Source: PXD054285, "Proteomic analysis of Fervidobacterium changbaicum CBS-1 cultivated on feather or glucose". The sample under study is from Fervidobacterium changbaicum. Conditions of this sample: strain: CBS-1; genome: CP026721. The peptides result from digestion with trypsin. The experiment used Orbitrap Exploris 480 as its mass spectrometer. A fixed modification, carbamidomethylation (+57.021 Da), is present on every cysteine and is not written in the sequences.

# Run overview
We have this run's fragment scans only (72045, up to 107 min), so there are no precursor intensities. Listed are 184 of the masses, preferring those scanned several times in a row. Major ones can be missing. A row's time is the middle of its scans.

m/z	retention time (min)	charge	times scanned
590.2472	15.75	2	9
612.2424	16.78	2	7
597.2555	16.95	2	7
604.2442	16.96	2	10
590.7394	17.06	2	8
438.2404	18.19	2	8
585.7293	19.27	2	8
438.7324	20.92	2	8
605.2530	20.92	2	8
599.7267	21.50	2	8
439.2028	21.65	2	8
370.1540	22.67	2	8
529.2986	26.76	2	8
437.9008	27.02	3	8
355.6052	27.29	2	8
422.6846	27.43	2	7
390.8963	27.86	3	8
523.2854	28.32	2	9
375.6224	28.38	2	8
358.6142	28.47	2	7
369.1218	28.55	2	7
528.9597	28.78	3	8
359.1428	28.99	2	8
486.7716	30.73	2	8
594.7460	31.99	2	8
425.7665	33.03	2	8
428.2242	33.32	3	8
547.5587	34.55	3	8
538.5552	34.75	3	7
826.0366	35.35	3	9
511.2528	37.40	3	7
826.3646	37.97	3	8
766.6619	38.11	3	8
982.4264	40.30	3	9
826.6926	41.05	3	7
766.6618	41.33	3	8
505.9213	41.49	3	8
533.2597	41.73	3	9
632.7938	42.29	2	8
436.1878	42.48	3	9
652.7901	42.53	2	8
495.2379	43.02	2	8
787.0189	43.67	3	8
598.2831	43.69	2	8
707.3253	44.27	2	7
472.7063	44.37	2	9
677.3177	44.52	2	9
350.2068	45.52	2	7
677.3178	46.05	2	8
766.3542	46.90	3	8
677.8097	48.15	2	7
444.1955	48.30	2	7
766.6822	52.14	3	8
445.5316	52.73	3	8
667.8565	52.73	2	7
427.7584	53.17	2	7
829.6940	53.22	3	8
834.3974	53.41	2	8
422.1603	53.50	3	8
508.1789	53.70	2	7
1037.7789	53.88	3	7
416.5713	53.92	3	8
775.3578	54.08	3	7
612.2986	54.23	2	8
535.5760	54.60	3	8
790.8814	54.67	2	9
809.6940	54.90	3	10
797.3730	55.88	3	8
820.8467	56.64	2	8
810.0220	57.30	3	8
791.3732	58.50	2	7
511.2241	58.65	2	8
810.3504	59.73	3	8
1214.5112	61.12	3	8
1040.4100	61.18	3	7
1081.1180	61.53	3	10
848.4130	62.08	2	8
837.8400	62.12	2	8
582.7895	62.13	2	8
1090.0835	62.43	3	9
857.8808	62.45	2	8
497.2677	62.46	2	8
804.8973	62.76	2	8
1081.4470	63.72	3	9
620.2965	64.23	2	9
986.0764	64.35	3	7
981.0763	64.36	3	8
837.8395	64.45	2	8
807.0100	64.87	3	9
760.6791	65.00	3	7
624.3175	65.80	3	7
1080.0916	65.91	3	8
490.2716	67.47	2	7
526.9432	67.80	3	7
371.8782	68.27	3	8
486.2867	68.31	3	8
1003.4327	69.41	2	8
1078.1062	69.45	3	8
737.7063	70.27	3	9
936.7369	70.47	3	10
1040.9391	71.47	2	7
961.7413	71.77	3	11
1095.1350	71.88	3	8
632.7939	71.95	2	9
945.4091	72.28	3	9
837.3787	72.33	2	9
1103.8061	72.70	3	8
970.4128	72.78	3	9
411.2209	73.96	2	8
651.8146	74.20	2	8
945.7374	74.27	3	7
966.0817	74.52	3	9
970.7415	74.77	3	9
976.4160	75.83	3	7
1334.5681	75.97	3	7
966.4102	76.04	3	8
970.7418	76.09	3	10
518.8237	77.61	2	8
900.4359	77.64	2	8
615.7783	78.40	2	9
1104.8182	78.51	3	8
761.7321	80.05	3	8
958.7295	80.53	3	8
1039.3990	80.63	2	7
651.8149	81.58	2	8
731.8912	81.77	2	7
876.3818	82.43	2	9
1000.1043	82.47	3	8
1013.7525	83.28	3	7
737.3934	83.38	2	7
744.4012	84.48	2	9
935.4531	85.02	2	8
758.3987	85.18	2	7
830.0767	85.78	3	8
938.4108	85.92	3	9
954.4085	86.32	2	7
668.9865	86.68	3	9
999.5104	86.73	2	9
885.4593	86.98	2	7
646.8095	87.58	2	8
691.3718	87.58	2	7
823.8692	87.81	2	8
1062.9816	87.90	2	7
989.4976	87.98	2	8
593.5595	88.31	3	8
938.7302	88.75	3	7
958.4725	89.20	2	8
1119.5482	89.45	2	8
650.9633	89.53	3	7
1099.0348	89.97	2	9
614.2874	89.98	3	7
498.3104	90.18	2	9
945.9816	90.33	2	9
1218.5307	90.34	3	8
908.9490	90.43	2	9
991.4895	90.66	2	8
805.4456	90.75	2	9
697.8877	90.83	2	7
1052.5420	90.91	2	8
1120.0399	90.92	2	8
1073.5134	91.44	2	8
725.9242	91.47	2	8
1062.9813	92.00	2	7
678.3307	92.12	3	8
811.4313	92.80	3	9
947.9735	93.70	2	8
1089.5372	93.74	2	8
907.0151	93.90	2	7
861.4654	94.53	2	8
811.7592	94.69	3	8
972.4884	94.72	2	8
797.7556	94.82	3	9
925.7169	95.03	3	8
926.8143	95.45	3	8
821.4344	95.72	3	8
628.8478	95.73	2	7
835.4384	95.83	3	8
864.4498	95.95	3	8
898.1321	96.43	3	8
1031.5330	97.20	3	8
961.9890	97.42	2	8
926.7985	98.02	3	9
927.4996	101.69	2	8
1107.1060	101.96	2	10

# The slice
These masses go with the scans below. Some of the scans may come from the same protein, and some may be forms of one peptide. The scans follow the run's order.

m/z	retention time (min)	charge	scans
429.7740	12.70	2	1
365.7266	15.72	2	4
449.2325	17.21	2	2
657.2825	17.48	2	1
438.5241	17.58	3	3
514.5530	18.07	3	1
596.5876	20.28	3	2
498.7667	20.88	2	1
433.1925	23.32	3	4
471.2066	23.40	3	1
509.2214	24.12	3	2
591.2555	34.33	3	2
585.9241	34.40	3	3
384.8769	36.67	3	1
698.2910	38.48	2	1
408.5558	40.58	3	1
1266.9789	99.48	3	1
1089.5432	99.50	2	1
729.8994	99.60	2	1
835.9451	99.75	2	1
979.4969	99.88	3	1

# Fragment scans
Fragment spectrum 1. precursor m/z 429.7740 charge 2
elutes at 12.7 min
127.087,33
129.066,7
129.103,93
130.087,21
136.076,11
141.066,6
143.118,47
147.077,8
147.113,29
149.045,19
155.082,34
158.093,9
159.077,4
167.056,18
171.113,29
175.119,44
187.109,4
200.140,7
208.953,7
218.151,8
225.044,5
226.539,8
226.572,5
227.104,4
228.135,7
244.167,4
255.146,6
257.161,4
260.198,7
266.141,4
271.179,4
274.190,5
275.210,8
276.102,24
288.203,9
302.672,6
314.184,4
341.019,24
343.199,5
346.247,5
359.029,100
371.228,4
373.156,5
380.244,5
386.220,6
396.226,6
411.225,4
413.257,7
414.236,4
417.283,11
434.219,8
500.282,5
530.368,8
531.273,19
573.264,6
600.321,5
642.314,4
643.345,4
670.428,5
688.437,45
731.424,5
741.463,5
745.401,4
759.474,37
Call: VAGTIAAKK
Confidence: 0.99
Source protein: Peptidase S8 (CBS1_04240, A0ABX5QRB4)
Annotated peaks:
y1-H2O	129.103
a2	143.118
y7	688.437
y8	759.474
y1	147.113
b2	171.113
y1-NH3	130.087
y4	417.283
y2	275.210
y5	530.368
a3	200.140
b3	228.135
y3	346.247
y8++	380.244
y8-H2O	741.463
y7-H2O	670.428
AGTI internal	343.199
AAK internal	271.179

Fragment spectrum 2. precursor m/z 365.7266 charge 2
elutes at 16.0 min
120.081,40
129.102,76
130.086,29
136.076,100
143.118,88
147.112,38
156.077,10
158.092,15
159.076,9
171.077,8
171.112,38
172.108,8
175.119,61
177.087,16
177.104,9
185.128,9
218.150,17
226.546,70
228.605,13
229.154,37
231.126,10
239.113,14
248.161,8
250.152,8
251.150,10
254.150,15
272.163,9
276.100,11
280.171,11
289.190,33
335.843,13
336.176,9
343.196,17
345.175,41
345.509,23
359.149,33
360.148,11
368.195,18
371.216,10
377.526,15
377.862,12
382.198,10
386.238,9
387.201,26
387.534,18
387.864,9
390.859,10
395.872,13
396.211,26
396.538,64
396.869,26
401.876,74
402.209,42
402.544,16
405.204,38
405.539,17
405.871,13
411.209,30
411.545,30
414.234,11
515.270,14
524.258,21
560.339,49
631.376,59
Relative to scan 1, the neutral mass is about 128.09 Da lighter. The peaks in common include scan 1's b2 and y1. Moved by the same mass: that scan's y3 to 218.150 (y2 here), y4 to 289.190 (y3 here), y7 to 560.339 (y6 here), y8 to 631.376 (y7 here).
Call: VAGTIAAK
Confidence: 0.95
Source protein: Peptidase S8 (CBS1_04240, A0ABX5QRB4)
Annotated peaks:
a2	143.118
y1-H2O	129.102
y7	631.376
y6	560.339
y1	147.112
b2	171.112
y3	289.190
y1-NH3	130.086
y2	218.150
AGTI internal	343.196
y3-NH3	272.163

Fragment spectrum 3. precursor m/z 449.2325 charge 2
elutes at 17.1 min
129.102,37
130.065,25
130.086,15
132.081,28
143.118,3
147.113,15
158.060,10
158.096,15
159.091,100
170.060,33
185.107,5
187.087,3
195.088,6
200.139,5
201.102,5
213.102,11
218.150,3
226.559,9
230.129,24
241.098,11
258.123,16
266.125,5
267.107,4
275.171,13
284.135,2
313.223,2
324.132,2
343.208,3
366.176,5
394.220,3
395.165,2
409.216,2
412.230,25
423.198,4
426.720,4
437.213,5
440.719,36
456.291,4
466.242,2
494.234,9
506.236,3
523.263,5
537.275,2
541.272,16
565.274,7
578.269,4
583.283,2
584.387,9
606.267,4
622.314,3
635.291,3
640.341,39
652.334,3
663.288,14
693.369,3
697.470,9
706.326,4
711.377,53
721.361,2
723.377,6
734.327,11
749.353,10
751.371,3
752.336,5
Call: WAVEHGAK
Confidence: 0.99
Source protein: Peptidase S8 (CBS1_04240, A0ABX5QRB4)
Annotated peaks:
immonium W	159.091
y7	711.377
y6	640.341
y1-H2O	129.102
prec-NH3++	440.719
y4	412.230
a2	230.129
b2	258.123
y5	541.272
y1-NH3	130.086
y1	147.113
y3	275.171
HG internal	195.088
y5-H2O	523.263
y2-H2O	200.139
VEH internal	366.176
AVEH internal	437.213
HGA internal	266.125
EH internal	267.107
VEHG internal	423.198
y7-H2O	693.369
y2	218.150
y4-H2O	394.220
EHGA internal	395.165
EHG internal	324.132

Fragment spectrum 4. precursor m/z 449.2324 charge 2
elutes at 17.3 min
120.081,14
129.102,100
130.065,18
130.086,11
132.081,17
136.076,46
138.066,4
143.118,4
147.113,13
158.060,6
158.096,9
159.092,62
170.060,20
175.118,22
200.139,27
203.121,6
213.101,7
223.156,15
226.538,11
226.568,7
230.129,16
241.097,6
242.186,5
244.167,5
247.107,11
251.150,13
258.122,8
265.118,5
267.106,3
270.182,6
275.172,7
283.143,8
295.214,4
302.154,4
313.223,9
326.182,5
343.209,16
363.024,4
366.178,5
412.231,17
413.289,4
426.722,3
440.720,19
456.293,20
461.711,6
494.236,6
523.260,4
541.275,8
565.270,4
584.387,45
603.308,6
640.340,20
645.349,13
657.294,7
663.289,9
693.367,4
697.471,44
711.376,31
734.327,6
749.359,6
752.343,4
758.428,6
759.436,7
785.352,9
Same precursor as scan 3 and at about the same time. Shared peaks include that scan's b2, y1, y3, y4, y5, y6 and y7.
Call: WAVEHGAK
Confidence: 0.99
Source protein: Peptidase S8 (CBS1_04240, A0ABX5QRB4)
Annotated peaks:
y1-H2O	129.102
immonium W	159.092
y7	711.376
y2-H2O	200.139
y6	640.340
prec-NH3++	440.720
y4	412.231
a2	230.129
y1	147.113
y1-NH3	130.086
y5	541.275
b2	258.122
y3	275.172
VEH internal	366.178
y7-H2O	693.367
y5-H2O	523.260

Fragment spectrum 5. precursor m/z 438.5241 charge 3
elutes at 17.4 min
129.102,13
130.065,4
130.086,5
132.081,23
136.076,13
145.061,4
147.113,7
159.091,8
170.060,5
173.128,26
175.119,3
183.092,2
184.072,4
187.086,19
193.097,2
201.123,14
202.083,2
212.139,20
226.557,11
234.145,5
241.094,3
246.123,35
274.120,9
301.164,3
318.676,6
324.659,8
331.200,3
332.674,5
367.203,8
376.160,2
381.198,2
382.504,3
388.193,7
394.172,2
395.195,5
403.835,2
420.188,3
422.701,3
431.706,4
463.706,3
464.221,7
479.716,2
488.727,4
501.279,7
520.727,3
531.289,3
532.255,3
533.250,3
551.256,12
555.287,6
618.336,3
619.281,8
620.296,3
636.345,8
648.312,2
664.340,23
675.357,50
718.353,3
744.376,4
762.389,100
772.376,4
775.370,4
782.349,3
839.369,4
Call: SWGGSGYSHTM(ox)K
Confidence: 0.98
Source protein: Peptidase S8 (CBS1_04240, A0ABX5QRB4)
Annotated peaks:
a2	246.123
y1-H2O	129.102
immonium Y	136.076
b2	274.120
immonium W	159.091
y5	619.281
y1	147.113
y7-CH4SO++	388.193
y5-CH4SO	555.287
y3	395.195
y1-NH3	130.086
y8-CH4SO++	431.706
y7-CH4SO	775.370
y7	839.369
y10-CH4SO++	488.727
y8++	463.706
y7++	420.188
y10++	520.727
y4	532.255
y6-CH4SO	718.353
y3-CH4SO	331.200
y6	782.349

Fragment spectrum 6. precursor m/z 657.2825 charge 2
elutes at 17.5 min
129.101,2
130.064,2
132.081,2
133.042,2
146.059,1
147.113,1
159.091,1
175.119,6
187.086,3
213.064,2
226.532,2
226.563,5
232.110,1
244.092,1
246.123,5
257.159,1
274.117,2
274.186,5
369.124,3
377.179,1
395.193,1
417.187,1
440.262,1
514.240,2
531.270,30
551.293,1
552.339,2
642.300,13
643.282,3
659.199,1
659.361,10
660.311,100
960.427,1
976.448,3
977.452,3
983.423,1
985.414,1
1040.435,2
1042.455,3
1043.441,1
Same neutral mass as scan 5, at another charge and at about the same time. Shared peaks include scan 5's b2, y1 and y3.
Call: SWGGSGYSHTM(ox)K
Confidence: 0.65
Source protein: Peptidase S8 (CBS1_04240, A0ABX5QRB4), if the peptide is right
Annotated peaks:
a2	246.123
b2	274.117
y1-H2O	129.101
y10	1040.435
y4-H2O	514.240
y1	147.113
immonium W	159.091
y3	395.193
y9	983.423
y3-H2O	377.179

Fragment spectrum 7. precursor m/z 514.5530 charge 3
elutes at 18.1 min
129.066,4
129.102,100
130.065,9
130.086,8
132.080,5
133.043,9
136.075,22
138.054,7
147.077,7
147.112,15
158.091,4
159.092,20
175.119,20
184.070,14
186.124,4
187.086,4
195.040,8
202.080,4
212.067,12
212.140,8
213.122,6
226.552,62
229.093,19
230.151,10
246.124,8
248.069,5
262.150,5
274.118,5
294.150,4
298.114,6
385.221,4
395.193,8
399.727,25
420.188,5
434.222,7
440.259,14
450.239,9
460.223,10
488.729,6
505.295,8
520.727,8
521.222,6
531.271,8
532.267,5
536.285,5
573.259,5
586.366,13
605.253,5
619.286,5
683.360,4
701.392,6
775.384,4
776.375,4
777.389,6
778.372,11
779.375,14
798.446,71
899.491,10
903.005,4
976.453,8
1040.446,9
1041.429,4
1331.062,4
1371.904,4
Relative to scan 5, the neutral mass is about 228.09 Da heavier. Shared peaks include that scan's y1, y3, y5, y7++ and y10++.
Call: NNSWGGSGYSHTM(ox)K
Confidence: 0.99
Source protein: Peptidase S8 (CBS1_04240, A0ABX5QRB4)
Annotated peaks:
y1-H2O	129.102
immonium Y	136.075
immonium W	159.092
b2	229.093
y1	147.112
b2-NH3	212.067
y2-CH4SO	230.151
y10	1040.446
y10-CH4SO	976.453
y3	395.193
y1-NH3	130.086
y10++	520.727
y10-CH4SO++	488.729
b3-H2O	298.114
y5	619.286
y7++	420.188
y11-NH3++	605.253
y2	294.150

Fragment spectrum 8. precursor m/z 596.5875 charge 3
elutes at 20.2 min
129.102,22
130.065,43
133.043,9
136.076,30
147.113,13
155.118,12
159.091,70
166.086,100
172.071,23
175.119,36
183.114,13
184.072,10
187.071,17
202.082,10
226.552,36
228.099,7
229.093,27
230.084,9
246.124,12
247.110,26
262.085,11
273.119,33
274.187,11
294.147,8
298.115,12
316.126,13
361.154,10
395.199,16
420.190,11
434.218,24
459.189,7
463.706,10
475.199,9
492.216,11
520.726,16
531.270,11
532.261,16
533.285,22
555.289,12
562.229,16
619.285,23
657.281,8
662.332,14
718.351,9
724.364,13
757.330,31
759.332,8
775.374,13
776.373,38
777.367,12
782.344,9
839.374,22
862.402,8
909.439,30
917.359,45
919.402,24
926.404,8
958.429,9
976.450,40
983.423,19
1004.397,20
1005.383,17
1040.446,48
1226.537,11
Relative to scan 7, the neutral mass is about 246.10 Da heavier. Recurring here: that scan's y1, y2, y3, y5, y7++, y10 and y10++. Shifted by that mass: that scan's b2 to 475.199 (b4 here).
Call: VM(ox)NNSWGGSGYSHTM(ox)K
Confidence: 0.99
Source protein: Peptidase S8 (CBS1_04240, A0ABX5QRB4)
Annotated peaks:
immonium W	159.091
y10	1040.446
y10-CH4SO	976.450
immonium Y	136.076
b2	247.110
y5	619.285
y1-H2O	129.102
y7	839.374
y9	983.423
y10++	520.726
y3	395.199
b5	562.229
y4	532.261
y1	147.113
y7-CH4SO	775.374
b2-CH4SO	183.114
NNS internal	316.126
y5-CH4SO	555.289
NNS-H2O internal	298.115
y11	1226.537
y7++	420.190
y9++	492.216
GGS internal	202.082
GGS-H2O internal	184.072
y8++	463.706
b3	361.154
b4	475.199
y6-CH4SO	718.351
y6	782.344
y8	926.404
y12++	657.281
y2	294.147
y8-CH4SO	862.402

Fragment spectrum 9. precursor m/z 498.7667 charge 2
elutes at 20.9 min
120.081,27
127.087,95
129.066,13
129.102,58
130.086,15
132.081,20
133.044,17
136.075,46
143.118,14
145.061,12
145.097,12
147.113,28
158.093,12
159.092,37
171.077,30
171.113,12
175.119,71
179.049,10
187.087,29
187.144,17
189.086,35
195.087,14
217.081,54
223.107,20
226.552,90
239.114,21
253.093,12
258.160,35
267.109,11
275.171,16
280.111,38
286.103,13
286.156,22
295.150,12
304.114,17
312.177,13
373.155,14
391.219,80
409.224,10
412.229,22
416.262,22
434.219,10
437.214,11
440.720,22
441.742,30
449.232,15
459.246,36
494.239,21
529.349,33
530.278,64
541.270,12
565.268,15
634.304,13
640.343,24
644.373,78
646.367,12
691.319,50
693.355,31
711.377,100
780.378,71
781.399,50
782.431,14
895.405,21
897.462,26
Compared with scan 3, the neutral mass is about 99.07 Da heavier. Shared peaks include that scan's y1, y3, y4, y5, y6 and y7.
Call: VWAVEHGAK
Confidence: 0.99
Source protein: Peptidase S8 (CBS1_04240, A0ABX5QRB4)
Annotated peaks:
y7	711.377
y1-H2O	129.102
immonium W	159.092
a2	258.160
y1	147.113
y8	897.462
y6	640.343
y4	412.229
y8-NH3++	440.720
b2	286.156
y3	275.171
y1-NH3	130.086
y8++	449.232
y5	541.270
AVEH internal	437.214

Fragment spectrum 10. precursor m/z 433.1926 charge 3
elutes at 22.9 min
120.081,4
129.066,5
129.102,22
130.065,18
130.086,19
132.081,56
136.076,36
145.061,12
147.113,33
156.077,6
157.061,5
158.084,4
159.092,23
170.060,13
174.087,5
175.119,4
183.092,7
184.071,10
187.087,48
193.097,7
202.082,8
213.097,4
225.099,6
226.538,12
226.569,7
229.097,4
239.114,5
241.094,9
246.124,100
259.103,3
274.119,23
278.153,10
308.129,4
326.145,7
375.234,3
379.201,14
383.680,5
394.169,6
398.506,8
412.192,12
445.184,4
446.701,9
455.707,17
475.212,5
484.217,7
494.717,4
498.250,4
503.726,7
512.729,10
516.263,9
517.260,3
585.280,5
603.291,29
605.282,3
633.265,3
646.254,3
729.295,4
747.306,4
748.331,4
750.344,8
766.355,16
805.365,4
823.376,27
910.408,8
Relative to scan 5, the neutral mass is about 15.99 Da lighter. Shared peaks include that scan's b2 and y1. Shifted by that mass: that scan's y3 to 379.201, y4 to 516.263, y5 to 603.291, y6 to 766.355, y7 to 823.376.
Call: SWGGSGYSHTMK
Confidence: 0.99
Source protein: Peptidase S8 (CBS1_04240, A0ABX5QRB4)
Annotated peaks:
a2	246.124
immonium Y	136.076
y1	147.113
y5	603.291
y7	823.376
b2	274.119
immonium W	159.092
y1-H2O	129.102
y1-NH3	130.086
y8++	455.707
y6	766.355
y3	379.201
y7++	412.192
GS internal	145.061
y2	278.153
GGS-H2O internal	184.071
y10++	512.729
y8-H2O++	446.701
y4	516.263
GGS internal	202.082
y8	910.408
y9++	484.217
y10-H2O++	503.726
SHT internal	326.145
SH internal	225.099
y6++	383.680
y5-H2O	585.280
y9-H2O++	475.212
HT internal	239.114
y7-H2O	805.365
GYSH internal	445.184
y4-H2O	498.250
GGSG internal	259.103

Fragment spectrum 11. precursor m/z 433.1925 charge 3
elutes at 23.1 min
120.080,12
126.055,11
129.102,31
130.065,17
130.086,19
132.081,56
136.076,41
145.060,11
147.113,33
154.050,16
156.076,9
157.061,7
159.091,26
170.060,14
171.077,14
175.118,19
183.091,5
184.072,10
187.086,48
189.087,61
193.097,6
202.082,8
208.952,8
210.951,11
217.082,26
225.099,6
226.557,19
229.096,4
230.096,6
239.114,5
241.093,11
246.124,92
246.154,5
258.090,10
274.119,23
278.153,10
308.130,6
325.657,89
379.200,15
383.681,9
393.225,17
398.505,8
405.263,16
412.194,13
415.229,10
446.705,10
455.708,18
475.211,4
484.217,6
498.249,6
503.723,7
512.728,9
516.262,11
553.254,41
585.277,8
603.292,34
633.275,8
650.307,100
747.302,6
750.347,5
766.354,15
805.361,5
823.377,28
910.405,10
Same precursor as scan 10 and at about the same time. Recurring here: scan 10's y6, y6++, y7, y7++, y8, y8++, y9++ and y10++.
Call: SWGGSGYSHTMK
Confidence: 0.99
Source protein: Peptidase S8 (CBS1_04240, A0ABX5QRB4)
Annotated peaks:
a2	246.124
immonium Y	136.076
y5	603.292
y1	147.113
y1-H2O	129.102
y7	823.377
immonium W	159.091
b2	274.119
y1-NH3	130.086
y8++	455.708
y3	379.200
y6	766.354
y7++	412.194
y4	516.262
GGS-H2O internal	184.072
y8-H2O++	446.705
y8	910.405
y2	278.153
y6++	383.681
y10++	512.728
GGS internal	202.082
y5-H2O	585.277
y10-H2O++	503.723
y4-H2O	498.249
y9++	484.217
y7-H2O	805.361
y9-H2O++	475.211

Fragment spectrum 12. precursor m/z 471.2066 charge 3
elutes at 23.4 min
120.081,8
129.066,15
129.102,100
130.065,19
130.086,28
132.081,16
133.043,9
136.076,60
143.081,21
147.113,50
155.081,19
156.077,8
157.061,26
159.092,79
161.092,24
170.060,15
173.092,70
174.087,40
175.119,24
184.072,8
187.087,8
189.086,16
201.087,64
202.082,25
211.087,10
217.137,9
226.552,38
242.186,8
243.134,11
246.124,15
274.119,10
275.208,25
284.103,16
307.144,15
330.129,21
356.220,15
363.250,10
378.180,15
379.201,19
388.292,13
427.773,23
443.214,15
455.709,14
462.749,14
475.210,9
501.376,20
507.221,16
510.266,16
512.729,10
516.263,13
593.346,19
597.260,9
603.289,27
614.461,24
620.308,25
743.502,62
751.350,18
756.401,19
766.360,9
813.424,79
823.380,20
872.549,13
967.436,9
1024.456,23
Relative to scan 10, the neutral mass is about 114.04 Da heavier. Shared peaks include that scan's y1, y3, y4, y5, y6, y7, y8++ and y10++. Moved by the same mass: scan 10's y8 to 1024.456 (y10 here).
Call: NSWGGSGYSHTMK
Confidence: 0.99
Source protein: Peptidase S8 (CBS1_04240, A0ABX5QRB4)
Annotated peaks:
y1-H2O	129.102
immonium W	159.092
immonium Y	136.076
y1	147.113
a2	174.087
y1-NH3	130.086
y5	603.289
b2	202.082
y10	1024.456
y7	823.380
y3	379.201
y8++	455.709
y4	516.263
y10++	512.729
y11-NH3++	597.260
y6	766.360
y9	967.436
y9-H2O++	475.210
b2-H2O	184.072

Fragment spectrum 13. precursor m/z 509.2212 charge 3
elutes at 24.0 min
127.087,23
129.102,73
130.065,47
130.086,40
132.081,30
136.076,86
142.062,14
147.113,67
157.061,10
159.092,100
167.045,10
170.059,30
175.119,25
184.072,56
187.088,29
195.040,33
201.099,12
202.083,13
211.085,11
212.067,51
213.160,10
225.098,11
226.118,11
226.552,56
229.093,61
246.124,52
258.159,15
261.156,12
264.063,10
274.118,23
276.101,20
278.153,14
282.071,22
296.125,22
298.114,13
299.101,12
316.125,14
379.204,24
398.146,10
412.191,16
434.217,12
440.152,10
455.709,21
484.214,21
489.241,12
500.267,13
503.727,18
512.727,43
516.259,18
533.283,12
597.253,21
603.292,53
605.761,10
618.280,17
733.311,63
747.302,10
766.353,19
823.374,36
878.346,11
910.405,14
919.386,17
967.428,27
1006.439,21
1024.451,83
Relative to scan 7, the neutral mass is about 16.00 Da lighter. Shared peaks include scan 7's b2 and y1. Moved by the same mass, divided by the ion's charge: that scan's y2 to 278.153, y3 to 379.204, y5 to 603.292, y7++ to 412.191, y10 to 1024.451.
Call: NNSWGGSGYSHTMK
Confidence: 0.99
Source protein: Peptidase S8 (CBS1_04240, A0ABX5QRB4)
Annotated peaks:
immonium W	159.092
immonium Y	136.076
y10	1024.451
y1-H2O	129.102
y1	147.113
b2	229.093
NS-H2O internal	184.072
y5	603.292
SW-CO internal	246.124
b2-NH3	212.067
y10++	512.727
y1-NH3	130.086
y7	823.374
y9	967.428
y3	379.204
SW internal	274.118
y8++	455.709
y9++	484.214
y10-H2O	1006.439
y11-NH3++	597.253
y6	766.353
y10-H2O++	503.727
y4	516.259
y7++	412.191
y2	278.153
y8	910.405
b3	316.125
NS internal	202.083
b3-H2O	298.114
b3-NH3	299.101
a2	201.099
b2-H2O	211.085
SH internal	225.098
y11++	605.761

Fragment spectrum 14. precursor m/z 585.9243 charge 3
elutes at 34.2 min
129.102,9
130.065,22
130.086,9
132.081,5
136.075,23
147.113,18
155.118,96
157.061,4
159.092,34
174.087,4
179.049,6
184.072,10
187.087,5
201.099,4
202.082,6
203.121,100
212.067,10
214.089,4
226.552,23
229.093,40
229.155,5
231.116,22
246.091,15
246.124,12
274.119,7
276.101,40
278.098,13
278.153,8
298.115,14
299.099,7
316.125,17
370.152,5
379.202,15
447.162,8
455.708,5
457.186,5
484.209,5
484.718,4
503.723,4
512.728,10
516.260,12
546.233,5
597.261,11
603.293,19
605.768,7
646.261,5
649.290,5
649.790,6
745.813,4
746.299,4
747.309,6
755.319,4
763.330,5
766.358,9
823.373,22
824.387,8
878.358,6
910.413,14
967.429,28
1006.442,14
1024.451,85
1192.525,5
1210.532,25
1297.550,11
Relative to scan 13, this peptide measures about 230.11 Da heavier. The peaks in common include that scan's y6, y7, y8, y8++, y9, y10, y10++ and y11++. Shifted by that mass: that scan's b3 to 546.233 (b5 here).
Call: VMNNSWGGSGYSHTMK
Confidence: 0.99
Source protein: Peptidase S8 (CBS1_04240, A0ABX5QRB4)
Annotated peaks:
a2	203.121
y10	1024.451
NN internal	229.093
immonium W	159.092
y9	967.429
y11	1210.532
immonium Y	136.075
b2	231.116
y7	823.373
y5	603.293
y1	147.113
NNS internal	316.125
MN internal	246.091
y3	379.202
NNS-H2O internal	298.115
y10-H2O	1006.442
y8	910.413
y4	516.260
SW-CO internal	246.124
y11-NH3++	597.261
y12	1297.550
NS-H2O internal	184.072
y10++	512.728
y1-NH3	130.086
y6	766.358
y1-H2O	129.102
y2	278.153
MNNS internal	447.162
y11++	605.768
SW internal	274.119
NS internal	202.082
y12++ 13C	649.790
SHTM internal	457.186
b5	546.233
y14++	763.330
y11-H2O	1192.525
y12++	649.290
HTM internal	370.152
y8++	455.708
NN-CO internal	201.099
y10-H2O++	503.723
NS-CO internal	174.087

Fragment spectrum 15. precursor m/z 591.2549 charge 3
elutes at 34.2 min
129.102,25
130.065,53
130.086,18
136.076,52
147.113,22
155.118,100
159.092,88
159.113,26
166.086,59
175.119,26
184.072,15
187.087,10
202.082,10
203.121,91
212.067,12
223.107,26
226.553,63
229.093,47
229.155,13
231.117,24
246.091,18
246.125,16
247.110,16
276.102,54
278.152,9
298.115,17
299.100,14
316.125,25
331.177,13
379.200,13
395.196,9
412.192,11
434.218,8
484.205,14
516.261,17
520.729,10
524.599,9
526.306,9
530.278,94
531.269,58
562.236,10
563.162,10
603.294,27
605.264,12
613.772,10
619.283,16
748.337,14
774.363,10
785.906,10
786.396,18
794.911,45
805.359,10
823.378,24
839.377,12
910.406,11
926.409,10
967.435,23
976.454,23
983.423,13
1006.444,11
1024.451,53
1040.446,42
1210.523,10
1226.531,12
Against scan 8, the neutral mass is about 16.00 Da lighter. Shared peaks include that scan's b2, b5 and y1. Moved by the same mass: scan 8's y2 to 278.152, y3 to 379.200, y4 to 516.261, y5 to 603.294, y7 to 823.378.
Call: VM(ox)NNSWGGSGYSHTMK
Confidence: 0.90
Next best: VMNNSW(ox)GGSGYSHTMK (0.05)
Source protein: Peptidase S8 (CBS1_04240, A0ABX5QRB4)
Annotated peaks (first sequence):
immonium W	159.092
y10	1024.451
immonium Y	136.076
y5	603.294
y1-H2O	129.102
NNS internal	316.125
y7	823.378
y9	967.435
y1	147.113
y1-NH3	130.086
y4	516.261
NNS-H2O internal	298.115
b2	247.110
GGS-H2O internal	184.072
y6-H2O	748.337
y3	379.200
y8	910.406
y10-H2O	1006.444
y7++	412.192
b5	562.236
y11	1210.523
y7-H2O	805.359
GGS internal	202.082
y2	278.152

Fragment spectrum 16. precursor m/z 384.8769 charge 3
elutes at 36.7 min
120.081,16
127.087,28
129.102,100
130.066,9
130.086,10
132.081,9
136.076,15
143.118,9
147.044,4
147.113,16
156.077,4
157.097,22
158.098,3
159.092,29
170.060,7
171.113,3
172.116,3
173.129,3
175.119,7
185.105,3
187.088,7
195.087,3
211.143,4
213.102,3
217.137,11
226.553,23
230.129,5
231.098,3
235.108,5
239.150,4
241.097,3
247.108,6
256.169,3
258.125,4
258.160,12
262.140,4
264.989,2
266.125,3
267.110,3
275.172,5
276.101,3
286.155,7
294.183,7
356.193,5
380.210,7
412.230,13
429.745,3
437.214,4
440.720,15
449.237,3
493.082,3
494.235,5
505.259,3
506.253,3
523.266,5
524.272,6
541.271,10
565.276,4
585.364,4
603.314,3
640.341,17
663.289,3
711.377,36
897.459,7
Against scan 9, this peptide measures about 156.09 Da heavier. Shared peaks include scan 9's y1, y3, y4, y5, y6, y7, y8 and y8++.
Call: GVVWAVEHGAK
Confidence: 0.99
Source protein: Peptidase S8 (CBS1_04240, A0ABX5QRB4)
Annotated peaks:
a2	129.102
y7	711.377
immonium W	159.092
b2	157.097
y6	640.341
y1	147.113
y8-NH3++	440.720
y4	412.230
VW-CO internal	258.160
y5	541.271
y1-NH3	130.086
AV-CO internal	143.118
y8	897.459
VW internal	286.155
y3	275.172
WA-CO internal	230.129
y5-H2O	523.266
y7++	356.193
AVEH internal	437.214
WA internal	258.125
y8++	449.237
HG internal	195.087
AV internal	171.113
b3	256.169
HGA internal	266.125
EH internal	267.110

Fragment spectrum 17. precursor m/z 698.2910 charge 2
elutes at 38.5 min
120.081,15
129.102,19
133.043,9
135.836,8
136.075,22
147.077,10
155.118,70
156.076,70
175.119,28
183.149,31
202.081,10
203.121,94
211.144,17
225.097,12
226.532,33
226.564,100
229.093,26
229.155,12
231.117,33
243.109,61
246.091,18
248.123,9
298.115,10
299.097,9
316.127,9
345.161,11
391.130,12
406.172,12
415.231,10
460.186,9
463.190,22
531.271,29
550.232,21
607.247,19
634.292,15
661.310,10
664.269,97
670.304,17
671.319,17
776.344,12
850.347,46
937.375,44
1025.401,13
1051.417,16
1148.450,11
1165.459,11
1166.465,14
Against scan 14, the neutral mass is about 360.18 Da lighter. Shared peaks include that scan's b2. Moved by the same mass: scan 14's y4 to 156.076 (y1 here), y5 to 243.109 (y2 here), y6 to 406.172 (y3 here), y7 to 463.190 (y4 here), y8 to 550.232 (y5 here).
Call: VMNNSWGGSGYSH
Confidence: 0.99
Source protein: Peptidase S8 (CBS1_04240, A0ABX5QRB4)
Annotated peaks:
y7	664.269
a2	203.121
y1	156.076
y2	243.109
y8	850.347
y9	937.375
b2	231.117
NN internal	229.093
y4	463.190
immonium Y	136.075
y5	550.232
y6	607.247
MN internal	246.091
y10	1051.417
y11 13C	1166.465
y2-H2O	225.097
y3	406.172
y11	1165.459
y11-NH3	1148.450
b3	345.161
NS internal	202.081
NNS-H2O internal	298.115
NNS internal	316.127
y9-H2O++	460.186

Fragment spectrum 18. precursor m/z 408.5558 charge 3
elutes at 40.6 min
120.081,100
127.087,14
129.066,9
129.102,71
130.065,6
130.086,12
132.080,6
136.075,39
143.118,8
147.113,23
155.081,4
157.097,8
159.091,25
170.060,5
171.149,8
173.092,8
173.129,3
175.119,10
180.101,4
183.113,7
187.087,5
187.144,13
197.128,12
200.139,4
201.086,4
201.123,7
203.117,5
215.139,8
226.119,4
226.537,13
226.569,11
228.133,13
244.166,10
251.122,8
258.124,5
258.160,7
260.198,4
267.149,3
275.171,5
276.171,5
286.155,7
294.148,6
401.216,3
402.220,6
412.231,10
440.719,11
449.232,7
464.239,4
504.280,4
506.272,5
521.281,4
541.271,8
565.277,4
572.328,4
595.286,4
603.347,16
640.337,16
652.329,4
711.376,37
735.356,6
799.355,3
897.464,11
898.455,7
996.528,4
Compared with scan 16, the neutral mass is about 71.04 Da heavier. Shared peaks include that scan's y1, y3, y4, y5, y6, y7, y8 and y8++. Shifted by that mass: that scan's b2 to 228.133 (b3 here).
Call: AGVVWAVEHGAK
Confidence: 0.99
Source protein: Peptidase S8 (CBS1_04240, A0ABX5QRB4)
Annotated peaks:
y1-H2O	129.102
y7	711.376
immonium W	159.091
y1	147.113
y6	640.337
b3	228.133
y1-NH3	130.086
y8-NH3++	440.719
y8	897.464
y4	412.231
b2	129.066
y5	541.271
y8++	449.232
y2-NH3	201.123
y3	275.171
a3	200.139
y9	996.528

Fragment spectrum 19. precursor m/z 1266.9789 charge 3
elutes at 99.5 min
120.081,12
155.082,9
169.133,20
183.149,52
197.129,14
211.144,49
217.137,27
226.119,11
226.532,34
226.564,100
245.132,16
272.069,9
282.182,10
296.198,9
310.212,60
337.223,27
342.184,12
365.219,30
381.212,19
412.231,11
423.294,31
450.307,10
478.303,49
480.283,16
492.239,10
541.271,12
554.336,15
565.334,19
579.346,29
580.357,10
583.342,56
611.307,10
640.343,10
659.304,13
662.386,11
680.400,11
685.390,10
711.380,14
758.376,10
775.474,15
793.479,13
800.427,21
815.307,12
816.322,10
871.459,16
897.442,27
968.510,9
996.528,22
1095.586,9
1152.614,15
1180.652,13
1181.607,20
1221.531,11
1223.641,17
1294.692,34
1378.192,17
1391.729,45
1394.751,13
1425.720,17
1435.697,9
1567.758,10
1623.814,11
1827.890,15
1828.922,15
Relative to scan 18, the neutral mass is about 2575.27 Da heavier. Recurring here: that scan's y4, y5, y6, y7 and y9.
Call: IMPIVIFDDPALVGGNGYVGDDFVAAGVVWAVEHGAK
Confidence: 0.90
Source protein: Peptidase S8 (CBS1_04240, A0ABX5QRB4)
Annotated peaks:
PIV internal	310.212
y13	1294.692
PIVI internal	423.294
y8	897.442
a2	217.137
y9	996.528
y28++	1378.192
y12	1223.641
b2	245.132
y18	1827.890
y11	1152.614
b5	554.336
y7	711.380
immonium F	120.081
b3	342.184
y5	541.271
y4	412.231
y6	640.343
PIVIFD internal	685.390
PAL internal	282.182
y29++	1435.697
y10	1095.586

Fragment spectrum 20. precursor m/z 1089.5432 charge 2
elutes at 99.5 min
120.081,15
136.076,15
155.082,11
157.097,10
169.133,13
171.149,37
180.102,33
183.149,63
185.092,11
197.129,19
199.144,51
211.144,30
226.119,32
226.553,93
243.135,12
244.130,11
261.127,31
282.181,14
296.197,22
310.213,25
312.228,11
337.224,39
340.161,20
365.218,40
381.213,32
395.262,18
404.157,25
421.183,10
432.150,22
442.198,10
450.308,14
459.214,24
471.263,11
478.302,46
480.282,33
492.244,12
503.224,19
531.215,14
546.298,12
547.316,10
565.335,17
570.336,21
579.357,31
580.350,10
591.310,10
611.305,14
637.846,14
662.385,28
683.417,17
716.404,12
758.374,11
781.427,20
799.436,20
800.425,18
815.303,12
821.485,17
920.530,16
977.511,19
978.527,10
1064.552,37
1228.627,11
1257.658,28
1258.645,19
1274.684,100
Call: no reliable match

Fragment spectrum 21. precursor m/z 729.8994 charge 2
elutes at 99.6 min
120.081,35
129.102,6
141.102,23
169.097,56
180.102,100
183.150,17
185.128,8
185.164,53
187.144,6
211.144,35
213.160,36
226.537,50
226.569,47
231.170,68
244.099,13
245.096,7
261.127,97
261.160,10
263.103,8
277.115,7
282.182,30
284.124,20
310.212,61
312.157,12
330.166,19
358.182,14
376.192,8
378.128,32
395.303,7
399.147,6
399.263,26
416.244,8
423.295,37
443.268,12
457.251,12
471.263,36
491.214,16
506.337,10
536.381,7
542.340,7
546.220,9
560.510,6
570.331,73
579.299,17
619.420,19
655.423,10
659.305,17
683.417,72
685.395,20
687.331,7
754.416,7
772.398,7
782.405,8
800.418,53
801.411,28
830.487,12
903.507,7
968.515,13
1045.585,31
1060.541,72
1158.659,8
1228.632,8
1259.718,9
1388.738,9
Call: IM(ox)PIVIFDDPALV
Confidence: 0.99
Source protein: Peptidase S8 (CBS1_04240, A0ABX5QRB4)
Annotated peaks:
b2	261.127
b5	570.331
b6	683.417
b9	1060.541
y2	231.170
PIV internal	310.212
PIVI internal	423.295
y2-H2O	213.160
b4	471.263
immonium F	120.081
FDD internal	378.128
PAL internal	282.182
y4	399.263
PIVIFD internal	685.395
DPA internal	284.124
b6-CH4SO	619.420
IFDD internal	491.214
b3	358.182
b7	830.487
M(ox)PIV internal	457.251
a4	443.268
a6	655.423
b5-CH4SO	506.337
b11	1228.632
a5	542.340

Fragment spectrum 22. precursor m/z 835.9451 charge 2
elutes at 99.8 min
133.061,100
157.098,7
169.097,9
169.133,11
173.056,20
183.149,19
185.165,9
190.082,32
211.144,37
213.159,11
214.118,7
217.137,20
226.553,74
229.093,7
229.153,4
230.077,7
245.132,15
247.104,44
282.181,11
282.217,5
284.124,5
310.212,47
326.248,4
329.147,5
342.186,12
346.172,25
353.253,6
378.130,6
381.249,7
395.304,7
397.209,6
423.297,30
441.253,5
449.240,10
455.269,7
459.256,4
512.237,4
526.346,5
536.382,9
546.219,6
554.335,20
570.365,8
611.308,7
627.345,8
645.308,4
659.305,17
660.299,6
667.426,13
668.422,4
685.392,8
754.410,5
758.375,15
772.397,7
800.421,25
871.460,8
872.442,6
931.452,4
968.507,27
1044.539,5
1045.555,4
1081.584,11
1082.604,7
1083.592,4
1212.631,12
Compared with scan 19, the neutral mass is about 2128.04 Da lighter. Shared peaks include scan 19's b2, b3 and b5.
Call: IMPIVIFDDPALVGGN
Confidence: 0.99
Source protein: Peptidase S8 (CBS1_04240, A0ABX5QRB4)
Annotated peaks:
y1	133.061
PIV internal	310.212
y3	247.104
y2	190.082
PIVI internal	423.297
y4	346.172
b5	554.335
y2-NH3	173.056
a2	217.137
b2	245.132
b6	667.426
b11	1212.631
b3	342.186
PAL internal	282.181
PIVIFD internal	685.392
y7	627.345
PIVIF internal	570.365
PALV internal	381.249
VGG internal	214.118
y3-NH3	230.077
b4	455.269
y3-H2O	229.093
FDD internal	378.130
DPAL internal	397.209
y4-NH3	329.147
MPIV internal	441.253
b9	1044.539
a5	526.346
DPA internal	284.124
y5	459.256

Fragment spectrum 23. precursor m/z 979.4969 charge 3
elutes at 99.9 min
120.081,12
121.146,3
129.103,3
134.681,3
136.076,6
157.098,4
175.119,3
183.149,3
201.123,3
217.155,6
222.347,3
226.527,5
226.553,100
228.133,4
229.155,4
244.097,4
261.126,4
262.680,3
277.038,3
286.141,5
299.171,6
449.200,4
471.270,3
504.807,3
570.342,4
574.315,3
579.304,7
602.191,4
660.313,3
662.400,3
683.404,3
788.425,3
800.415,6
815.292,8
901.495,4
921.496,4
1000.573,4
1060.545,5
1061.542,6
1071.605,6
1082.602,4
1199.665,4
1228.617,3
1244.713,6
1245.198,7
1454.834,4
Compared with scan 21, the neutral mass is about 1477.68 Da heavier. Shared peaks include that scan's b2, b4, b5, b6, b9 and b11.
Call: IM(ox)PIVIFDDPALVGGNGYVGDDFVAAGVV
Confidence: 0.90
Source protein: Peptidase S8 (CBS1_04240, A0ABX5QRB4)
Annotated peaks:
immonium F	120.081
y2	217.155
immonium Y	136.076
b9 13C	1061.542
b9	1060.545
b5	570.342
b2	261.126
b11	1228.617
b6	683.404
y7	662.400
b4	471.270

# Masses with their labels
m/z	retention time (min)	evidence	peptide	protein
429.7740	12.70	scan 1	VAGTIAAKK	Peptidase S8 (A0ABX5QRB4)
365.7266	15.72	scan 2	VAGTIAAK	Peptidase S8 (A0ABX5QRB4)
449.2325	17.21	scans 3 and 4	WAVEHGAK	Peptidase S8 (A0ABX5QRB4)
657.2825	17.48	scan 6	SWGGSGYSHTM(ox)K (uncertain)	Peptidase S8 (A0ABX5QRB4), if the peptide is right
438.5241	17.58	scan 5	SWGGSGYSHTM(ox)K	Peptidase S8 (A0ABX5QRB4)
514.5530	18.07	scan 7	NNSWGGSGYSHTM(ox)K	Peptidase S8 (A0ABX5QRB4)
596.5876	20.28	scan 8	VM(ox)NNSWGGSGYSHTM(ox)K	Peptidase S8 (A0ABX5QRB4)
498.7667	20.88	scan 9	VWAVEHGAK	Peptidase S8 (A0ABX5QRB4)
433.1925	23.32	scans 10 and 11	SWGGSGYSHTMK	Peptidase S8 (A0ABX5QRB4)
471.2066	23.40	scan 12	NSWGGSGYSHTMK	Peptidase S8 (A0ABX5QRB4)
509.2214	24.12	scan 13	NNSWGGSGYSHTMK	Peptidase S8 (A0ABX5QRB4)
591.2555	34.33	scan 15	VM(ox)NNSWGGSGYSHTMK (site uncertain)	Peptidase S8 (A0ABX5QRB4)
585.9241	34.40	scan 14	VMNNSWGGSGYSHTMK	Peptidase S8 (A0ABX5QRB4)
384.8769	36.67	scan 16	GVVWAVEHGAK	Peptidase S8 (A0ABX5QRB4)
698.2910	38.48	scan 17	VMNNSWGGSGYSH	Peptidase S8 (A0ABX5QRB4)
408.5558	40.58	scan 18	AGVVWAVEHGAK	Peptidase S8 (A0ABX5QRB4)
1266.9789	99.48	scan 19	IMPIVIFDDPALVGGNGYVGDDFVAAGVVWAVEHGAK	Peptidase S8 (A0ABX5QRB4)
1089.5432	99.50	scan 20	unlabelled	-
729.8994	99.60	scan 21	IM(ox)PIVIFDDPALV	Peptidase S8 (A0ABX5QRB4)
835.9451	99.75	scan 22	IMPIVIFDDPALVGGN	Peptidase S8 (A0ABX5QRB4)
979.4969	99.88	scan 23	IM(ox)PIVIFDDPALVGGNGYVGDDFVAAGVV	Peptidase S8 (A0ABX5QRB4)

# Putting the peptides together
- Scans 1, 2, 3, 4, 5, 7, 8, 9, 10, 11, 12, 13, 14, 15, 16, 17, 18, 19, 21, 22 and 23: 15 peptides of Peptidase S8 (CBS1_04240, A0ABX5QRB4). These scans cover residues 227-235 and 249-301 of its 686 residues. Scan 6 may belong here too.